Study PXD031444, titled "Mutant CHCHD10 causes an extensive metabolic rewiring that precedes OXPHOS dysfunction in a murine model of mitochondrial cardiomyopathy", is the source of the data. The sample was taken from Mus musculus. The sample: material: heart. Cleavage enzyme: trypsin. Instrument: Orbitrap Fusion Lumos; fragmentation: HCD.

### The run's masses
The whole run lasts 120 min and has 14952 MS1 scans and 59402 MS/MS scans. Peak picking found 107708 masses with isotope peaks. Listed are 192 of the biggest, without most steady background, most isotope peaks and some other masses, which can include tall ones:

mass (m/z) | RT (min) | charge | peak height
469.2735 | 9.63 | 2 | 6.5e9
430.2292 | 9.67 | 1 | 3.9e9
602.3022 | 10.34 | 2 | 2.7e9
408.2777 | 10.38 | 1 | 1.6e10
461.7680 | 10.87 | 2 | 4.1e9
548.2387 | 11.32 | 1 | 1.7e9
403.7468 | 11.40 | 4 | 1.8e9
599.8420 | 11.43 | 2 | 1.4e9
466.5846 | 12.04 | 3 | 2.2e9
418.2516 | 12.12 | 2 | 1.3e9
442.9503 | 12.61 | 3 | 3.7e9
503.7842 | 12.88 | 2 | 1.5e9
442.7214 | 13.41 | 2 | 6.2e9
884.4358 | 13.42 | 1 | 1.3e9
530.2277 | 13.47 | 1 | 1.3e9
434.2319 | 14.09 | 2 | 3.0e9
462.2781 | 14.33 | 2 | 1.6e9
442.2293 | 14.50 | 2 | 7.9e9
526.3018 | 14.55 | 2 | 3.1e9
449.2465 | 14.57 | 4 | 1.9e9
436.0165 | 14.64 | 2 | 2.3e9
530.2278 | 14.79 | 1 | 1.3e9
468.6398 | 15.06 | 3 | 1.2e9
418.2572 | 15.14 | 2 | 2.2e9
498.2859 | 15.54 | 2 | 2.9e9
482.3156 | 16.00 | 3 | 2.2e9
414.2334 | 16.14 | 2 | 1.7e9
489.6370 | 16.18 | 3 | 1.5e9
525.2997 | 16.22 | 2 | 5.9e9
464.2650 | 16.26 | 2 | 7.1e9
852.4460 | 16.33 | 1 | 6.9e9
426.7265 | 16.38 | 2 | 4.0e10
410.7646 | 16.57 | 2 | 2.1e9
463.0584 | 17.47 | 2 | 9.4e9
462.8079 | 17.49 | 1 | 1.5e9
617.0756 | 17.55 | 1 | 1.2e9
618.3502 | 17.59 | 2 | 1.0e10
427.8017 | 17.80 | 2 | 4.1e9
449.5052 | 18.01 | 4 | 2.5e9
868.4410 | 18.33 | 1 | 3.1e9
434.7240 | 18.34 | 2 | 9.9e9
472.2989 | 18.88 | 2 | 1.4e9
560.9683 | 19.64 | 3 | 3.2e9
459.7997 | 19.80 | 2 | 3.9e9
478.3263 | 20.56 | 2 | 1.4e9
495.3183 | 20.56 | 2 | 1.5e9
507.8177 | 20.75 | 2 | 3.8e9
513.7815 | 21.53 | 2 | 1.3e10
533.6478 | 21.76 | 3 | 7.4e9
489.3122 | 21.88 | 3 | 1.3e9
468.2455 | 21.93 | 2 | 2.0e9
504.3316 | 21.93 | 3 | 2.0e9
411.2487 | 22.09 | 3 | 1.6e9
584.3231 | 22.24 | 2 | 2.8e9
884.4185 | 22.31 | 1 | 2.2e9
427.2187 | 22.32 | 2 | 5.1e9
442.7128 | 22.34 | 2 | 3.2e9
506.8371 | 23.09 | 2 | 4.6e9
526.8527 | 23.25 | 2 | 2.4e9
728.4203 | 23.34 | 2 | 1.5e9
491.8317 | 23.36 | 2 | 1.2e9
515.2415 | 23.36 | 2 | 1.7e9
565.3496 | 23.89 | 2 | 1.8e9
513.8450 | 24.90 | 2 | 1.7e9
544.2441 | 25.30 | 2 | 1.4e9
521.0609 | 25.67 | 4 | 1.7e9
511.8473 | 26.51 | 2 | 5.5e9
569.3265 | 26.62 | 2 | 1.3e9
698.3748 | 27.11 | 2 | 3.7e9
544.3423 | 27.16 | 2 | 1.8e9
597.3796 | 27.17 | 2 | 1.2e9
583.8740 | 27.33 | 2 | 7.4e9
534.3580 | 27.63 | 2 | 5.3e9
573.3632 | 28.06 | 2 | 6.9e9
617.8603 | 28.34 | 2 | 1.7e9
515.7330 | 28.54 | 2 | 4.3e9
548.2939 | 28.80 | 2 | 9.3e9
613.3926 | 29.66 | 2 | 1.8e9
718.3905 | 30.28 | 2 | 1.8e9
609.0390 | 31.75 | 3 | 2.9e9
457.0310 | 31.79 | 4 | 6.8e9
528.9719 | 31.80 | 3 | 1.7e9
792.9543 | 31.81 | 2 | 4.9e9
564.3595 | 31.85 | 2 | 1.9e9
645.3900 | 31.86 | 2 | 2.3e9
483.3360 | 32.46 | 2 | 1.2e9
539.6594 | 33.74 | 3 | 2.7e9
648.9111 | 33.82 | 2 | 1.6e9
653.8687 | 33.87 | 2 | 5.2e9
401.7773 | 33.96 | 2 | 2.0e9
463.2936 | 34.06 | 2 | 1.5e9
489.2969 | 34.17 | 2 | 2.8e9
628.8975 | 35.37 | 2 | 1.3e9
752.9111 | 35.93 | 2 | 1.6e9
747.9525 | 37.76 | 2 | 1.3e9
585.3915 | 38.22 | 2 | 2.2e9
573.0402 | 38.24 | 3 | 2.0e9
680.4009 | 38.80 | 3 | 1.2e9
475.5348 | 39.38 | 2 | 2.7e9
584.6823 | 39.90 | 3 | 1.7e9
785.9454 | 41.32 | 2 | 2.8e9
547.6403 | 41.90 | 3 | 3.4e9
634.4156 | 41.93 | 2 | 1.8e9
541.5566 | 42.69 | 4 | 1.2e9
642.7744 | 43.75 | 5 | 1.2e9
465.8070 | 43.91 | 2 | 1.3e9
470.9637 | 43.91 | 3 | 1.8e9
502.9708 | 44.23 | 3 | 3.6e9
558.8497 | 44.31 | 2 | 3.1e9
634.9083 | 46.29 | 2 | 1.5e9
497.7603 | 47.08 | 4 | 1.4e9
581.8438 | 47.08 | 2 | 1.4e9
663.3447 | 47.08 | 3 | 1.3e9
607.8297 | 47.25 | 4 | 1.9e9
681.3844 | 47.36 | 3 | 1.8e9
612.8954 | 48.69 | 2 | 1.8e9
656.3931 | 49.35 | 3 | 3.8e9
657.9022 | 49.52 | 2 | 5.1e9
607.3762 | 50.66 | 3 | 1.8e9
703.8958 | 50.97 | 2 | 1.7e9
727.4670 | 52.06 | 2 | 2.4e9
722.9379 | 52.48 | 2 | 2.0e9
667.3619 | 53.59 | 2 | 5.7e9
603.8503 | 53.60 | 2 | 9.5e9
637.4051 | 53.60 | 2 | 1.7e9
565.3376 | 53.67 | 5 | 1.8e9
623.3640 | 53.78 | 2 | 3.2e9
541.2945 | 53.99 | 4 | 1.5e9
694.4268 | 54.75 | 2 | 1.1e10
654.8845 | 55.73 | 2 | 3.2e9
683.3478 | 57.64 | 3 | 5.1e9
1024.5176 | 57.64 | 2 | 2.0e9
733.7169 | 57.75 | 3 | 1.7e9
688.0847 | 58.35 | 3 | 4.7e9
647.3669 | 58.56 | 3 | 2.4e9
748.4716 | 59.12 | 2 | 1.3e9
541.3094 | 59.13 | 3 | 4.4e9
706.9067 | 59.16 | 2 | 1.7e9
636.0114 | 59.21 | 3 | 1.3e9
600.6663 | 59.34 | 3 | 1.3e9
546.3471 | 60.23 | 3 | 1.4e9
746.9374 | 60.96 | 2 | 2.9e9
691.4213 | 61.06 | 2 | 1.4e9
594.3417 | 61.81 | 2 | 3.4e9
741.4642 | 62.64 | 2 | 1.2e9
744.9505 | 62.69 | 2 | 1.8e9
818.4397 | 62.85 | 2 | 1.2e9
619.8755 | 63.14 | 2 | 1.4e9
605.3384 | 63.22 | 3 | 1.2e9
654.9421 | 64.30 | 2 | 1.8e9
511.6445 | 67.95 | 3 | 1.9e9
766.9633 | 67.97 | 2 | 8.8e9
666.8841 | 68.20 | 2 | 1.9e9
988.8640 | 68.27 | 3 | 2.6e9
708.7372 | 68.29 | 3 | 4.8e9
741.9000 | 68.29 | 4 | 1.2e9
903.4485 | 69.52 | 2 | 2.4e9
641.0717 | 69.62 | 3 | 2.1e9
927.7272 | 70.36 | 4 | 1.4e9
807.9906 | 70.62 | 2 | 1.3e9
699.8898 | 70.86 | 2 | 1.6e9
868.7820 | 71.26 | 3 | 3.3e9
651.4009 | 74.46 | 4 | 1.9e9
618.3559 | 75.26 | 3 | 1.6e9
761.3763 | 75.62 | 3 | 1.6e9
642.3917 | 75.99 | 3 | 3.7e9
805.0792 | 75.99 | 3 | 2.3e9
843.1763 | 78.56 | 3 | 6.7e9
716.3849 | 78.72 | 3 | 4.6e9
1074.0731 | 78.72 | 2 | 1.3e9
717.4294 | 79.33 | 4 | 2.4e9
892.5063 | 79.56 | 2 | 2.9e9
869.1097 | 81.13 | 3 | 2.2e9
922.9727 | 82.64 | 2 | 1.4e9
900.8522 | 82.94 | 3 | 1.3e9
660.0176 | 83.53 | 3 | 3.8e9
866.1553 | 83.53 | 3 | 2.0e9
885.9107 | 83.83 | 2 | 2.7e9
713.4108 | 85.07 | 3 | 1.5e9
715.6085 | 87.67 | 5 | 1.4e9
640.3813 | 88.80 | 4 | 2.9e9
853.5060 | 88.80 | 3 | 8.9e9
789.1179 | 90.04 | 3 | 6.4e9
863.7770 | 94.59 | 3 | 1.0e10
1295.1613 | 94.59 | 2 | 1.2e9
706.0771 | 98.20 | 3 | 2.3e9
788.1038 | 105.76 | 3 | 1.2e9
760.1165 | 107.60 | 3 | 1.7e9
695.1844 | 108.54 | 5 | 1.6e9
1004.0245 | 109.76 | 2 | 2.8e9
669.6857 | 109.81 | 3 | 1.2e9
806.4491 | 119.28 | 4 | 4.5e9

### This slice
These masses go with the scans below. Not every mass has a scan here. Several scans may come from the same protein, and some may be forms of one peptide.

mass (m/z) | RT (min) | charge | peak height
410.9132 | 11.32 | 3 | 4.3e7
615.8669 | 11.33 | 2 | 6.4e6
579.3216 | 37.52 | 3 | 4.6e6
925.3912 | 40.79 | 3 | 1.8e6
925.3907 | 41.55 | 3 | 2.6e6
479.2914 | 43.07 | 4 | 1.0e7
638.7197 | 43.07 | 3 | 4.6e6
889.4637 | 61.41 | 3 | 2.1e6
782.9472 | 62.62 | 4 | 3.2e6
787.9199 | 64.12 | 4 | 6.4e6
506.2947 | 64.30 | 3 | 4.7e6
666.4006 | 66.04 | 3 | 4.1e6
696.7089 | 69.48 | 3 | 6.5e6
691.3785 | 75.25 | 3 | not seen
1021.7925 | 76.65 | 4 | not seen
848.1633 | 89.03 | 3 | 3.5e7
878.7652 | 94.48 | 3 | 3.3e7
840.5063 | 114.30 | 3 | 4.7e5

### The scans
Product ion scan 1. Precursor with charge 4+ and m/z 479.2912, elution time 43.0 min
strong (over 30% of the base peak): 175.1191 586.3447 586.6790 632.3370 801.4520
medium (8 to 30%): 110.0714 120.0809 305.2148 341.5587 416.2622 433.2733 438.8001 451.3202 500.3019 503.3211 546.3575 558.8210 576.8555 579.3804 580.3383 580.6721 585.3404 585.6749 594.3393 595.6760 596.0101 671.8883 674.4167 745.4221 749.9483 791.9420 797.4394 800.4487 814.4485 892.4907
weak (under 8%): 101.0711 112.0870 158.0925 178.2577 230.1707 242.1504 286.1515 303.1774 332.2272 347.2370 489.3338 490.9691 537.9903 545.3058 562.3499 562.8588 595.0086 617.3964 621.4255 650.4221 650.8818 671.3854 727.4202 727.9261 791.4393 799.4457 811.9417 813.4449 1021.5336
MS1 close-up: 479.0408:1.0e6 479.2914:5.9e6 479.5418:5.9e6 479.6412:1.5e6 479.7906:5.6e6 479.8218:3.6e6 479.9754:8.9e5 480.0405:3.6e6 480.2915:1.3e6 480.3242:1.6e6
First choice: (tmtpro)-RK(tmtpro)EFLSELQR
Probability correct: 0.99
Source protein: Septin-8 (Septin8, Q8CHH9)
What each peak is: 101.07 = immonium Q, 112.09 = immonium R-NH3, 120.08 = immonium F, 158.09 = y1-NH3, 175.12 = y1, 286.15 = y2-NH3, 303.18 = y2, 305.21 = cleaved tag, 341.56 = b3+++, 416.26 = y3, 438.80 = b2-NH3++, 500.30 = b7+++, 503.32 = b3-NH3++, 537.99 = b8+++, 545.31 = y4, 576.86 = b4-NH3++, 632.34 = y5, 727.42 = y9++, 727.93 = y9++ isotope, 745.42 = y6, 749.95 = b7++, 892.49 = y7, 1021.53 = y8

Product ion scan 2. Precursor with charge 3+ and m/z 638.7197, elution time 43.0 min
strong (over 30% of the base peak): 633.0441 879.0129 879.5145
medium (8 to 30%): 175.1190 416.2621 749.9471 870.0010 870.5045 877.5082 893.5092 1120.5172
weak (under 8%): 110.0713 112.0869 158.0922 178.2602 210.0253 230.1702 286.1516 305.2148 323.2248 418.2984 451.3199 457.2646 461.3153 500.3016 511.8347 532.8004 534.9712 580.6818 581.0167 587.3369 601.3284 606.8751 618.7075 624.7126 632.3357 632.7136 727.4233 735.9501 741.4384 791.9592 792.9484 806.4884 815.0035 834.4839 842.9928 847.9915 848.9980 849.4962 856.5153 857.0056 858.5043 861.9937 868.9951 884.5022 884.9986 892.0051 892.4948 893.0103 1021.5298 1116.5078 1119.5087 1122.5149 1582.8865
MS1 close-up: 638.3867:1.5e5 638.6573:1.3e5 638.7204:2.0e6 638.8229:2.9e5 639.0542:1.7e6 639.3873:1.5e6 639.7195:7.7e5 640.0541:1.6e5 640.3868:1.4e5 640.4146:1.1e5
Same neutral mass as scan 1, at another charge and at about the same time. Recurring here: scan 1's b7++, y1, y3, y5, y7, y8 and y9++.
First choice: (tmtpro)-RK(tmtpro)EFLSELQR
Probability correct: 0.99
Source protein: Septin-8 (Septin8, Q8CHH9)
What each peak is: 112.09 = immonium R-NH3, 158.09 = y1-NH3, 175.12 = y1, 286.15 = y2-NH3, 305.21 = cleaved tag, 416.26 = y3, 461.32 = b1, 511.83 = b3++, 632.34 = y5, 632.71 = precursor-H2O+++, 633.04 = precursor-NH3+++, 727.42 = y9++, 741.44 = b7-NH3++, 749.95 = b7++, 806.49 = b8++, 892.49 = y7, 1021.53 = y8

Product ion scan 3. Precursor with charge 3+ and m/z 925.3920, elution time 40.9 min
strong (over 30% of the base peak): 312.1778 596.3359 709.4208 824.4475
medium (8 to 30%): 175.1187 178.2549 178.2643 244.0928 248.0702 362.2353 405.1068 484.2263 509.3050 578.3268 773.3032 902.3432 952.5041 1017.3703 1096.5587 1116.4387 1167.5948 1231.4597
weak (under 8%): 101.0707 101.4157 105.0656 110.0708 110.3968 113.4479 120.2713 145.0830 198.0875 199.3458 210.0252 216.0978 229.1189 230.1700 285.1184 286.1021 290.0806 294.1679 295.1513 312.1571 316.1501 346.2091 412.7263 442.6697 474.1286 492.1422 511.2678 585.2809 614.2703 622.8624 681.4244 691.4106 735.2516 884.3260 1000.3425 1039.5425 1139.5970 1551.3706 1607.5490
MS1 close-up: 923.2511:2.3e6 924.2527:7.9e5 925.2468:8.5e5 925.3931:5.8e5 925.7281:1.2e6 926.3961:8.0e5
First choice: (tmtpro)-GFSLDQSGASC(cam)EDVDEC(cam)EGN(deam)HR
Probability correct: 0.99
Source protein: Fibrillin-1 (Fbn1, Q61554)
What each peak is: 101.07 = immonium Q, 110.07 = immonium H, 175.12 = y1, 198.09 = int. QS-H2O, 216.10 = int. QS, 229.12 = int. LD, 244.09 = int. DQ, 248.07 = int. SC(cam), 290.08 = int. C(cam)E, 294.17 = y2-H2O, 295.15 = y2-NH3, 312.18 = y2, 316.15 = int. SLD, 362.24 = b1, 405.11 = int. C(cam)ED, 442.67 = y7-H2O++, 484.23 = y4, 492.14 = int. SC(cam)ED, 509.31 = b2, 578.33 = b3-H2O, 596.34 = b3, 681.42 = a4, 691.41 = b4-H2O, 709.42 = b4, 773.30 = y6, 824.45 = b5, 884.33 = y7-H2O, 902.34 = y7, 952.50 = b6, 1000.34 = y8-NH3, 1017.37 = y8, 1039.54 = b7, 1096.56 = b8, 1116.44 = y9, 1139.60 = a9, 1167.59 = b9, 1231.46 = y10

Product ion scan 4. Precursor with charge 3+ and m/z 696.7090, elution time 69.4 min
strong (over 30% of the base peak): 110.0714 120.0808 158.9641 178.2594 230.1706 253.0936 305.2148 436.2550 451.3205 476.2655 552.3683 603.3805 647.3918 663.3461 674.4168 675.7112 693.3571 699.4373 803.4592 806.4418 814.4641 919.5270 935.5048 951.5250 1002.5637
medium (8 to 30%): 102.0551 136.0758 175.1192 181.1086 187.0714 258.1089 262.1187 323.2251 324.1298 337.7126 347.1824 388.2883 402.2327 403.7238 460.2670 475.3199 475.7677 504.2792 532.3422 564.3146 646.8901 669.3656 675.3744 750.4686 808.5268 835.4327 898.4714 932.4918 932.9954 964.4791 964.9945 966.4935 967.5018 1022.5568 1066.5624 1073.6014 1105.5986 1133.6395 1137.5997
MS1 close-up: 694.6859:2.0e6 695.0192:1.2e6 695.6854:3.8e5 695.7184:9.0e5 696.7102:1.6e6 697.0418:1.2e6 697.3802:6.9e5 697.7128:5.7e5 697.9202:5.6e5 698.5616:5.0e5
First choice: (tmtpro)-MQELLM(ox)AHDFTK(tmtpro)
Probability correct: 0.99
Source protein: EH domain-containing protein 2 (Ehd2, Q8BH64)
What each peak is: 102.06 = immonium E, 110.07 = immonium H, 120.08 = immonium F, 253.09 = int. HD, 258.11 = int. QE, 305.21 = cleaved tag, 324.13 = int. AHD, 436.26 = b1, 451.32 = y1, 476.27 = y5++, 552.37 = y2, 564.31 = b2, 675.37 = precursor-CH4SO+++, 693.36 = b3, 699.44 = y3, 806.44 = b4, 814.46 = y4, 919.53 = b5, 951.53 = y5, 1002.56 = b6-CH4SO, 1022.56 = y6, 1066.56 = b6, 1073.60 = b7-CH4SO, 1105.60 = y7-CH4SO, 1137.60 = b7

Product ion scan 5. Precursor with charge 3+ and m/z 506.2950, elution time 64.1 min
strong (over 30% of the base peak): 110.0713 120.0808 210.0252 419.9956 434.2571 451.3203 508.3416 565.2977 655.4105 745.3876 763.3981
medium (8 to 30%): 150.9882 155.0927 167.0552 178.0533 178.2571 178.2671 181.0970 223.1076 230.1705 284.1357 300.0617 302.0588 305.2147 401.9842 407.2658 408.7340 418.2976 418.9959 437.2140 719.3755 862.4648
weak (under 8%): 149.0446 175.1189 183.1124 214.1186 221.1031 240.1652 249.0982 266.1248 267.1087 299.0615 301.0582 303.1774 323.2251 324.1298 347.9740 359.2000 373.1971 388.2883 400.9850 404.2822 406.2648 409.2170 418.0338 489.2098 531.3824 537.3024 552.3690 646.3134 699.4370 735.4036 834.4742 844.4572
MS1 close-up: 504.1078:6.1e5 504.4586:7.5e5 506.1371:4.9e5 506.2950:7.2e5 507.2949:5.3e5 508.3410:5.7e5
First choice: (tmtpro)-EMPTVFGK(tmtpro)
Probability correct: 0.99
Source protein: EH domain-containing protein 2 (Ehd2, Q8BH64)
What each peak is: 120.08 = immonium F, 305.21 = cleaved tag, 406.26 = a1, 434.26 = b1, 451.32 = y1, 508.34 = y2, 537.30 = a2, 565.30 = b2, 655.41 = y3, 735.40 = a4, 745.39 = b4-H2O, 763.40 = b4, 834.47 = a5, 844.46 = b5-H2O, 862.46 = b5

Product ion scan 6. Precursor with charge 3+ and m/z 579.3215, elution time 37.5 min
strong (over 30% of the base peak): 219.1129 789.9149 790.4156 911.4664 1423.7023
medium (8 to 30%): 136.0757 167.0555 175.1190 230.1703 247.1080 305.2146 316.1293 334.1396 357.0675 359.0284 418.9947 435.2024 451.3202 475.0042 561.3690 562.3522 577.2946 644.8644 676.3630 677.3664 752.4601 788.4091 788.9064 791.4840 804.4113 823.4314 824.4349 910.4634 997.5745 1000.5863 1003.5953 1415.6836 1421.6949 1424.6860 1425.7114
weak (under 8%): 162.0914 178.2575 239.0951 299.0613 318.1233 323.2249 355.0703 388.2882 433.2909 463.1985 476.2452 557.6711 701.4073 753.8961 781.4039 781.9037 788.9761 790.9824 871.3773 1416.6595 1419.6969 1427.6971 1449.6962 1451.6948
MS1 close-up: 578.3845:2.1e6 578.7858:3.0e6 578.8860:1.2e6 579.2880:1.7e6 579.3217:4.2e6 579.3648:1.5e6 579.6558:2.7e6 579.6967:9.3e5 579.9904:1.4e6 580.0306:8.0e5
First choice: (tmtpro)-QK(tmtpro)YEMLC(cam)R
Probability correct: 0.90
Source protein: Prolyl 4-hydroxylase subunit alpha-1 (P4ha1, Q60715)
What each peak is: 136.08 = immonium Y, 175.12 = y1, 305.21 = cleaved tag, 318.12 = y2-NH3, 433.29 = b2++, 644.86 = b5++, 701.41 = b6++, 871.38 = y6

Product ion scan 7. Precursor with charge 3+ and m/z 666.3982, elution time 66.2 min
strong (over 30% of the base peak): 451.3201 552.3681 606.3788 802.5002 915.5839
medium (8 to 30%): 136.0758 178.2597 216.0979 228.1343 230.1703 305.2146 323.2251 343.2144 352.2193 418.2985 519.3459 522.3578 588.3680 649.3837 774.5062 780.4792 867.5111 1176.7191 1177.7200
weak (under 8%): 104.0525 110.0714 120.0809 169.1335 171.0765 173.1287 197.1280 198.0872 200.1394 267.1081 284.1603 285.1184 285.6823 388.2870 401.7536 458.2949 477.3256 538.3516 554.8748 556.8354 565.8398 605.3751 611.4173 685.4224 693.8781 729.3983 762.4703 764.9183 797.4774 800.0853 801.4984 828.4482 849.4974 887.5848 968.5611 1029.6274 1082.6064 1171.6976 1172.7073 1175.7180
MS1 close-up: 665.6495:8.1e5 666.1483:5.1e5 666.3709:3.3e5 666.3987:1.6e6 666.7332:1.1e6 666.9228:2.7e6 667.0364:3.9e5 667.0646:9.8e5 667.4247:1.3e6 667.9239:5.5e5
First choice: (tmtpro)-LTSPVINTSLDTK(tmtpro)
Probability correct: 0.99
Source protein: Ankyrin repeat domain-containing protein 13A (Ankrd13a, Q80UP5)
What each peak is: 169.13 = int. PV-CO, 197.13 = int. PV, 198.09 = int. NT-H2O, 200.14 = int. IN-CO, 216.10 = int. NT, 228.13 = int. IN, 284.16 = int. SPV, 305.21 = cleaved tag, 418.30 = b1, 451.32 = y1, 519.35 = b2, 552.37 = y2, 588.37 = b3-H2O, 606.38 = b3, 649.38 = y3-H2O, 685.42 = b4-H2O, 762.47 = y4-H2O, 774.51 = a5, 780.48 = y4, 802.50 = b5, 849.50 = y5-H2O, 867.51 = y5, 887.58 = a6, 915.58 = b6, 968.56 = y6, 1029.63 = b7, 1082.61 = y7

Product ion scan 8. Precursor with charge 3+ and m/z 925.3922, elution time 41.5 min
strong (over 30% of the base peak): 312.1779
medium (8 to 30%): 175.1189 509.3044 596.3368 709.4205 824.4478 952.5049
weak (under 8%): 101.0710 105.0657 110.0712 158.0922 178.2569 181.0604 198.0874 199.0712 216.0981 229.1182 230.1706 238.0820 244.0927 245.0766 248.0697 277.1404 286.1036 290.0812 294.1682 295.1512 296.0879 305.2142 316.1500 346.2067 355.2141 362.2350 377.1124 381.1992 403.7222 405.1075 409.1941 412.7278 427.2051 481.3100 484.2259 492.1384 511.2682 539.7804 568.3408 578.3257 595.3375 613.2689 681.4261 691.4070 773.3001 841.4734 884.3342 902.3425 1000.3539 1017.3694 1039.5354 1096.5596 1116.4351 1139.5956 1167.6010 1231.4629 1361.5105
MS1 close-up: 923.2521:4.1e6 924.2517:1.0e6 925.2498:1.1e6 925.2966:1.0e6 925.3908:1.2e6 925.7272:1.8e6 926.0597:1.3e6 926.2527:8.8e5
Same precursor as scan 3. The peaks in common include scan 3's y1, y2, y4, y6, y7, y8, y9 and y10.
First choice: (tmtpro)-GFSLDQSGASC(cam)EDVDEC(cam)EGN(deam)HR
Probability correct: 0.99
Source protein: Fibrillin-1 (Fbn1, Q61554)
What each peak is: 101.07 = immonium Q, 110.07 = immonium H, 158.09 = y1-NH3, 175.12 = y1, 198.09 = int. QS-H2O, 216.10 = int. QS, 229.12 = int. LD, 244.09 = int. DQ, 245.08 = int. ED, 248.07 = int. SC(cam), 290.08 = int. C(cam)E, 294.17 = y2-H2O, 295.15 = y2-NH3, 305.21 = cleaved tag, 312.18 = y2, 316.15 = int. SLD, 362.24 = b1, 377.11 = int. SC(cam)E, 405.11 = int. C(cam)ED, 409.19 = y3-H2O, 427.21 = y3, 481.31 = a2, 484.23 = y4, 492.14 = int. SC(cam)ED, 509.30 = b2, 568.34 = a3, 578.33 = b3-H2O, 596.34 = b3, 613.27 = y5, 681.43 = a4, 691.41 = b4-H2O, 709.42 = b4, 773.30 = y6, 824.45 = b5, 884.33 = y7-H2O, 902.34 = y7, 952.50 = b6, 1017.37 = y8, 1039.54 = b7, 1096.56 = b8, 1116.44 = y9, 1139.60 = a9, 1167.60 = b9, 1231.46 = y10

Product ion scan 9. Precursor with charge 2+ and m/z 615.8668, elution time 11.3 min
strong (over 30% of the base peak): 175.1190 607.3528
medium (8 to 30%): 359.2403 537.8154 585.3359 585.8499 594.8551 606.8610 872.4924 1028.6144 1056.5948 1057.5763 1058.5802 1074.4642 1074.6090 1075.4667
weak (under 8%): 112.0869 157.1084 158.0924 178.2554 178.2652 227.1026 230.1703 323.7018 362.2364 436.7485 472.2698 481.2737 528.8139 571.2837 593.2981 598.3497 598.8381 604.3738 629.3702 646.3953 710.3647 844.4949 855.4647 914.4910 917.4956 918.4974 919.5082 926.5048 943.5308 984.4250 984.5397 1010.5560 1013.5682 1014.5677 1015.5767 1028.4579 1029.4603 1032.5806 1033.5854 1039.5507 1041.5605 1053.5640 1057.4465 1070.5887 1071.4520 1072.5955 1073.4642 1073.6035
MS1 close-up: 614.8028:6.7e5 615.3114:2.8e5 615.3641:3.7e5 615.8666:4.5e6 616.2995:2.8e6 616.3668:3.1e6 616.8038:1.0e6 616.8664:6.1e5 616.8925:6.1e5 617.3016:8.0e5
First choice: (tmtpro)-GQRPEAIR
Probability correct: 0.95
Source protein: EH domain-containing protein 2 (Ehd2, Q8BH64)
What each peak is: 112.09 = immonium R-NH3, 157.11 = y1-H2O, 158.09 = y1-NH3, 175.12 = y1, 227.10 = int. PE, 359.24 = y3, 362.24 = b1, 436.75 = b5++, 472.27 = b6++, 528.81 = b7++, 585.34 = y5, 606.86 = precursor-H2O++, 607.35 = precursor-NH3++, 629.37 = b3-NH3, 646.40 = b3, 844.49 = a5, 855.46 = b5-NH3, 872.49 = b5, 926.50 = b6-NH3, 943.53 = b6

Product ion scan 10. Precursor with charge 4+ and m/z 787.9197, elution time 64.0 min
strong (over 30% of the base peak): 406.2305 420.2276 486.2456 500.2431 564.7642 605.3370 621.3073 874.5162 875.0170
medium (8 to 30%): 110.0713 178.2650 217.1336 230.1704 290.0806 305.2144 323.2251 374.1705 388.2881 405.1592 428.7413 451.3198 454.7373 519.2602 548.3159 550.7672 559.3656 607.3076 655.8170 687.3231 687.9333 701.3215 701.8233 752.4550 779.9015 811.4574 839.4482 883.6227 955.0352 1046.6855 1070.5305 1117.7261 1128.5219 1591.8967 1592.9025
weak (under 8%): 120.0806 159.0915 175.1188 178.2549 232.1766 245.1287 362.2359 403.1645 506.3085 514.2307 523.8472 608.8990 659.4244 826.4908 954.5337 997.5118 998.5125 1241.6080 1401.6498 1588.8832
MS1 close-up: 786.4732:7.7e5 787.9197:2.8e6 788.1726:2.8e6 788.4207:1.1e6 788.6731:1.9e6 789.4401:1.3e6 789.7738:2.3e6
First choice: (tmtpro)-GWGPHC(cam)EIC(cam)PFEGTVAYK(tmtpro)K(tmtpro)
Probability correct: 0.99
Source protein: Fibrillin-1 (Fbn1, Q61554)
What each peak is: 110.07 = immonium H, 120.08 = immonium F, 159.09 = immonium W, 217.13 = int. PF-CO, 245.13 = int. PF, 290.08 = int. C(cam)E, 305.21 = cleaved tag, 362.24 = b1, 374.17 = int. PFE, 403.16 = int. C(cam)EI, 405.16 = int. C(cam)PF, 420.23 = b5++, 451.32 = y1, 500.24 = b6++, 523.85 = y3++, 548.32 = b2, 559.37 = y4++, 564.76 = b7++, 605.34 = b3, 608.90 = y5++, 621.31 = b8++, 659.42 = y6++, 687.93 = y7++, 701.32 = b9++, 701.82 = b9++ isotope, 752.46 = y8++, 811.46 = a5, 839.45 = b5, 874.52 = y10++, 875.02 = y10++ isotope, 883.62 = y2, 954.53 = y11++, 1046.69 = y3, 1117.73 = y4, 1128.52 = b7, 1241.61 = b8

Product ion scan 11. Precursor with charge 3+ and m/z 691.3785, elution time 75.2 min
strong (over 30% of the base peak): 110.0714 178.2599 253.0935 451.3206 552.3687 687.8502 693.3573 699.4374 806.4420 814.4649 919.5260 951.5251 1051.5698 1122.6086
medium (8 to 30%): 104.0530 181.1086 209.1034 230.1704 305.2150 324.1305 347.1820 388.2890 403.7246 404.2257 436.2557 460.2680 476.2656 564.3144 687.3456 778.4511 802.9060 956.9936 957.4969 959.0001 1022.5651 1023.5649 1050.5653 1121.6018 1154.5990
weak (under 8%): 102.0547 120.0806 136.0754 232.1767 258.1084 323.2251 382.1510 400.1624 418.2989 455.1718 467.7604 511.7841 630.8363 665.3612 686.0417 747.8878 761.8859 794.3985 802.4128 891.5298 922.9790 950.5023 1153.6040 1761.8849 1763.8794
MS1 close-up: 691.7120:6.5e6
Compared with scan 4, the neutral mass is about 15.99 Da lighter. Recurring here: that scan's b5, y1, y2, y3, y4, y5, y5++ and y6. Moved by the same mass: that scan's b6 to 1050.57, b7 to 1121.60.
First choice: (tmtpro)-MQELLMAHDFTK(tmtpro)
Probability correct: 0.99
Source protein: EH domain-containing protein 2 (Ehd2, Q8BH64)
What each peak is: 102.05 = immonium E, 104.05 = immonium M, 110.07 = immonium H, 120.08 = immonium F, 181.11 = int. AH-CO, 209.10 = int. AH, 253.09 = int. HD, 258.11 = int. QE, 305.22 = cleaved tag, 324.13 = int. AHD, 400.16 = int. HDF, 436.26 = b1, 451.32 = y1, 455.17 = int. MAHD, 476.27 = y5++, 511.78 = y6++, 552.37 = y2, 564.31 = b2, 665.36 = a3, 687.35 = b9++, 693.36 = b3, 699.44 = y3, 778.45 = a4, 806.44 = b4, 814.46 = y4, 891.53 = a5, 919.53 = b5, 951.53 = y5, 1022.57 = y6, 1023.56 = y6 isotope, 1050.57 = b6, 1051.57 = b6 isotope, 1121.60 = b7, 1122.61 = b7 isotope, 1153.60 = y7

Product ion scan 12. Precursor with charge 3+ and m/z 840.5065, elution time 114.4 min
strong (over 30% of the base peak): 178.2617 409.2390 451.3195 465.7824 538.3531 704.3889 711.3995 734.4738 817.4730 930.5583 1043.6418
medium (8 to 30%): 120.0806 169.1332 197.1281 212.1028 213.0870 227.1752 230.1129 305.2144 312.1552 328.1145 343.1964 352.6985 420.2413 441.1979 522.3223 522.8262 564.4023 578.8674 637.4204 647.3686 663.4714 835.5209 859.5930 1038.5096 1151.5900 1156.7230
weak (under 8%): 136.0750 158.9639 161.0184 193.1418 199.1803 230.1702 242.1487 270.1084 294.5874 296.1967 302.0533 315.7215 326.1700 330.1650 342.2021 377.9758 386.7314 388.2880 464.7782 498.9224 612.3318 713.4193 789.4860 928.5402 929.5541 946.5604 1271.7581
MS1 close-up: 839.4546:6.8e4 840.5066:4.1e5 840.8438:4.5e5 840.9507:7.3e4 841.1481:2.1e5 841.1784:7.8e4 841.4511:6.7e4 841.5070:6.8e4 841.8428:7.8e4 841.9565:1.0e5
First choice: (tmtpro)-DLNGILLLDTALQTPVSK(tmtpro)
Probability correct: 0.99
Source protein: Dual E2 ubiquitin-conjugating enzyme/E3 ubiquitin-protein ligase BIRC6 (Birc6, O88738)
What each peak is: 305.21 = cleaved tag, 312.16 = int. LDT-H2O, 330.17 = int. LDT, 342.20 = int. LLD, 343.20 = int. LQT, 420.24 = b1, 451.32 = y1, 538.35 = y2, 637.42 = y3, 647.37 = b3, 704.39 = b4, 734.47 = y4, 817.47 = b5, 835.52 = y5, 930.56 = b6, 946.56 = y6-NH3, 1043.64 = b7, 1156.72 = b8, 1271.76 = b9

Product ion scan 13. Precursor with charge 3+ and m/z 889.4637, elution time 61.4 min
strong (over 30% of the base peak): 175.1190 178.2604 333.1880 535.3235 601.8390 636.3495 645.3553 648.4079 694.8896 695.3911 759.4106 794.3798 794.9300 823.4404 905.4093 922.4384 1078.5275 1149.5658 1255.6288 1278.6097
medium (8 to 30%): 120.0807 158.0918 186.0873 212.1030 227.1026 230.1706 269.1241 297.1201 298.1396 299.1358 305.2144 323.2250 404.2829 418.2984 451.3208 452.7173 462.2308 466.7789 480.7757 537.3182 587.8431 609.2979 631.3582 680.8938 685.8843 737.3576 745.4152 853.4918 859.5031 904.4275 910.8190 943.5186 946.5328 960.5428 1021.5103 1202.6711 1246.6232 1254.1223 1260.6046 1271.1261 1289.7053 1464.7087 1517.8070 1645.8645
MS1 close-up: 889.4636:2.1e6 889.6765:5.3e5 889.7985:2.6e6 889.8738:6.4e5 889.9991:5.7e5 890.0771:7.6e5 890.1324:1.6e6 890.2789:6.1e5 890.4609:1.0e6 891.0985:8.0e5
First choice: (tmtpro)-LRQEELESVEAGVQGGAFEGTR
Probability correct: 0.99
Source protein: EH domain-containing protein 2 (Ehd2, Q8BH64)
What each peak is: 120.08 = immonium F, 158.09 = y1-NH3, 175.12 = y1, 186.09 = int. QG, 305.21 = cleaved tag, 333.19 = y3, 418.30 = b1, 452.72 = y9-H2O++, 462.23 = y4, 480.78 = b5++, 537.32 = b6++, 601.84 = b7++, 609.30 = y5, 636.35 = b8-H2O++, 645.36 = b8++, 685.88 = b9-H2O++, 694.89 = b9++, 695.39 = b9++ isotope, 737.36 = y7, 759.41 = b10++, 794.38 = y8, 794.93 = b11++, 823.44 = b12++, 904.43 = y9-H2O, 905.41 = y9-NH3, 922.44 = y9, 943.52 = b5-NH3, 960.54 = b5, 1021.51 = y10, 1078.53 = y11, 1149.57 = y12, 1202.67 = b7, 1246.62 = b21++, 1260.60 = y13-H2O, 1278.61 = y13, 1289.71 = b8, 1464.71 = y15, 1517.81 = b10, 1645.86 = b12

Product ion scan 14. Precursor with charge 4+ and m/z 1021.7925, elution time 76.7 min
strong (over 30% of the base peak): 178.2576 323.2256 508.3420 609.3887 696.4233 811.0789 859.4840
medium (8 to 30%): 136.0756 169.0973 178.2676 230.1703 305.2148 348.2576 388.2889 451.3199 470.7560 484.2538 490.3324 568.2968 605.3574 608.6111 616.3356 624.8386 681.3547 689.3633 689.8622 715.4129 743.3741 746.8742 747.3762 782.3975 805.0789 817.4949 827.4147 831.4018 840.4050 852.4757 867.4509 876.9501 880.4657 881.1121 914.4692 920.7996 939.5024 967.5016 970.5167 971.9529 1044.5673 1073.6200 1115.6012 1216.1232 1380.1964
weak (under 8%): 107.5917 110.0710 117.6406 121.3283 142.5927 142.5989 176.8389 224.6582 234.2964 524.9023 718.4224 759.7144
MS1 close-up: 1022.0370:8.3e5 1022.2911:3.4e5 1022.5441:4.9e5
First choice: (tmtpro)-FGSFHSPALEDADFDGK(tmtpro)PMVLVAGQYSTGK(tmtpro)
Probability correct: 0.99
Source protein: EH domain-containing protein 2 (Ehd2, Q8BH64)
What each peak is: 110.07 = immonium H, 136.08 = immonium Y, 169.10 = int. PA, 305.21 = cleaved tag, 451.32 = y1, 484.25 = b6++, 490.33 = y2-H2O, 508.34 = y2, 568.30 = b8++, 605.36 = int. DGK(tmtpro), 609.39 = y3, 624.84 = b9++, 689.36 = b10++, 689.86 = b10++ isotope, 696.42 = y4, 715.41 = y15+++, 718.42 = int. GK(tmtpro)PM, 746.87 = b11++, 747.38 = b11++ isotope, 782.40 = b12++, 852.48 = a5, 859.48 = y5, 880.47 = b5, 939.50 = a6, 967.50 = b6, 970.52 = y6-NH3, 1044.57 = y7, 1115.60 = y8

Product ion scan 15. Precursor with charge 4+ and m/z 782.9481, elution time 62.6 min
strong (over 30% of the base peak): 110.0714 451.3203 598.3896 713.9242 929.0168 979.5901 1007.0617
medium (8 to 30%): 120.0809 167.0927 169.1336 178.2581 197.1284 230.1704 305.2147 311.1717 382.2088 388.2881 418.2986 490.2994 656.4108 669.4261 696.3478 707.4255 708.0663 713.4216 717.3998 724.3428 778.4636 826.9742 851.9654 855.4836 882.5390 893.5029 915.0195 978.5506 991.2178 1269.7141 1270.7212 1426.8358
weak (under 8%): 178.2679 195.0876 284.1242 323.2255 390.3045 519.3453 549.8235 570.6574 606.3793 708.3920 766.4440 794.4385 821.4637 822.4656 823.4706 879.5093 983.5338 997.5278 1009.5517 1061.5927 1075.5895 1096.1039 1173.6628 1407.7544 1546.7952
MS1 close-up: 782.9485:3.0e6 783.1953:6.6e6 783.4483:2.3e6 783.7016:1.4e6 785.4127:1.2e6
First choice: (tmtpro)-LTSTATK(tmtpro)DPEGFVGHPVNAFK(tmtpro)
Probability correct: 0.99
Source protein: Prolyl 4-hydroxylase subunit alpha-1 (P4ha1, Q60715)
What each peak is: 110.07 = immonium H, 120.08 = immonium F, 167.09 = int. GH-CO, 169.13 = int. PV-CO, 195.09 = int. GH, 197.13 = int. PV, 284.12 = int. PEG, 305.21 = cleaved tag, 311.17 = int. PVN, 382.21 = int. PVNA, 390.30 = a1, 418.30 = b1, 451.32 = y1, 490.30 = y6++, 519.35 = b2, 598.39 = y2, 606.38 = b3, 656.41 = b7++, 669.43 = y3, 707.43 = b4, 713.92 = b8++, 717.40 = b15+++, 766.44 = y4-NH3, 778.46 = b5, 794.44 = y12-H2O++, 826.97 = b10++, 851.97 = y13++, 855.48 = b11++, 879.51 = b6, 882.54 = y5, 929.02 = b12++, 978.55 = b13++, 979.59 = y6, 1007.06 = b14++, 1075.59 = b15++, 1173.66 = y8, 1426.84 = b8

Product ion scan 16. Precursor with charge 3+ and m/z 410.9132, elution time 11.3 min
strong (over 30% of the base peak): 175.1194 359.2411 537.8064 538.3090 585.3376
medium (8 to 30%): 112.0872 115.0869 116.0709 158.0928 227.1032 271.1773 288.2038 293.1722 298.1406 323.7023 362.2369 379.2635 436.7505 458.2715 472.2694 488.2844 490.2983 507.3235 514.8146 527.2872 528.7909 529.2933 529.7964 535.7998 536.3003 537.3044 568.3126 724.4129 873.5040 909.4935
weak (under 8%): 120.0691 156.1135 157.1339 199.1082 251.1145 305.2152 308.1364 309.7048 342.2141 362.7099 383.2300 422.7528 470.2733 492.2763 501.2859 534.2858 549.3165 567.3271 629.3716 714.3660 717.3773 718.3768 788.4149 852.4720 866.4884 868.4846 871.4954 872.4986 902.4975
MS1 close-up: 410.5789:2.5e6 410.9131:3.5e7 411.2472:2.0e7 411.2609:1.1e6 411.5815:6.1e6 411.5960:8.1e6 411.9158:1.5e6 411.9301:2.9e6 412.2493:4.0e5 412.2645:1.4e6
The same neutral mass as scan 9, at another charge and at about the same time. Shared peaks include scan 9's b1, b5, b5++, b6++, y1, y3 and y5.
First choice: (tmtpro)-GQRPEAIR
Probability correct: 0.99
Source protein: EH domain-containing protein 2 (Ehd2, Q8BH64)
What each peak is: 112.09 = immonium R-NH3, 158.09 = y1-NH3, 175.12 = y1, 199.11 = int. PE-CO, 227.10 = int. PE, 271.18 = y2-NH3, 288.20 = y2, 293.17 = y5++, 298.14 = int. PEA, 305.22 = cleaved tag, 323.70 = b3++, 342.21 = y3-NH3, 359.24 = y3, 362.24 = b1, 362.71 = y6-NH3++, 436.75 = b5++, 470.27 = y4-H2O, 472.27 = b6++, 488.28 = y4, 490.30 = b2, 567.33 = y5-H2O, 568.31 = y5-NH3, 585.34 = y5, 629.37 = b3-NH3, 724.41 = y6-NH3, 852.47 = y7-NH3, 872.50 = b5

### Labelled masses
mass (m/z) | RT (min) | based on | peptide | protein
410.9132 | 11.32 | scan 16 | (tmtpro)-GQRPEAIR | Ehd2
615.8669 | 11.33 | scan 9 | (tmtpro)-GQRPEAIR | Ehd2
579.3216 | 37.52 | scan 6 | (tmtpro)-QK(tmtpro)YEMLC(cam)R | P4ha1
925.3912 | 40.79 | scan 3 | (tmtpro)-GFSLDQSGASC(cam)EDVDEC(cam)EGN(deam)HR | Fbn1
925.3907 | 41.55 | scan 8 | (tmtpro)-GFSLDQSGASC(cam)EDVDEC(cam)EGN(deam)HR | Fbn1
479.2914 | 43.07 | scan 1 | (tmtpro)-RK(tmtpro)EFLSELQR | Septin8
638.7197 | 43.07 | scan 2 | (tmtpro)-RK(tmtpro)EFLSELQR | Septin8
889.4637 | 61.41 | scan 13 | (tmtpro)-LRQEELESVEAGVQGGAFEGTR | Ehd2
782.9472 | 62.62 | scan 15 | (tmtpro)-LTSTATK(tmtpro)DPEGFVGHPVNAFK(tmtpro) | P4ha1
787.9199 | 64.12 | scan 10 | (tmtpro)-GWGPHC(cam)EIC(cam)PFEGTVAYK(tmtpro)K(tmtpro) | Fbn1
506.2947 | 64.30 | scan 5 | (tmtpro)-EMPTVFGK(tmtpro) | Ehd2
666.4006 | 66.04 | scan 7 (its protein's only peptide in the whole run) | (tmtpro)-LTSPVINTSLDTK(tmtpro) | Ankrd13a (rests on one peptide)
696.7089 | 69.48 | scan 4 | (tmtpro)-MQELLM(ox)AHDFTK(tmtpro) | Ehd2
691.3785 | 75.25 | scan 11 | (tmtpro)-MQELLMAHDFTK(tmtpro) | Ehd2
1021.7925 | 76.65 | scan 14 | (tmtpro)-FGSFHSPALEDADFDGK(tmtpro)PMVLVAGQYSTGK(tmtpro) | Ehd2
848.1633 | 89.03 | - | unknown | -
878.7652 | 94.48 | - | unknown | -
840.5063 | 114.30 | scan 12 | (tmtpro)-DLNGILLLDTALQTPVSK(tmtpro) | Birc6

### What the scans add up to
- Scans 3, 8 and 10: 2 peptides of Fibrillin-1 (Fbn1, Q61554). These scans cover residues 2372-2390 and 2557-2578 of its 2873 residues.
- Scans 4, 5, 9, 11, 13, 14 and 16: 5 peptides of EH domain-containing protein 2 (Ehd2, Q8BH64). These scans cover residues 12-19, 42-71, 317-324, 359-370 and 397-418 of its 543 residues.
- Scans 6 and 15: 2 peptides of Prolyl 4-hydroxylase subunit alpha-1 (P4ha1, Q60715). These scans cover residues 66-86 and 287-294 of its 534 residues.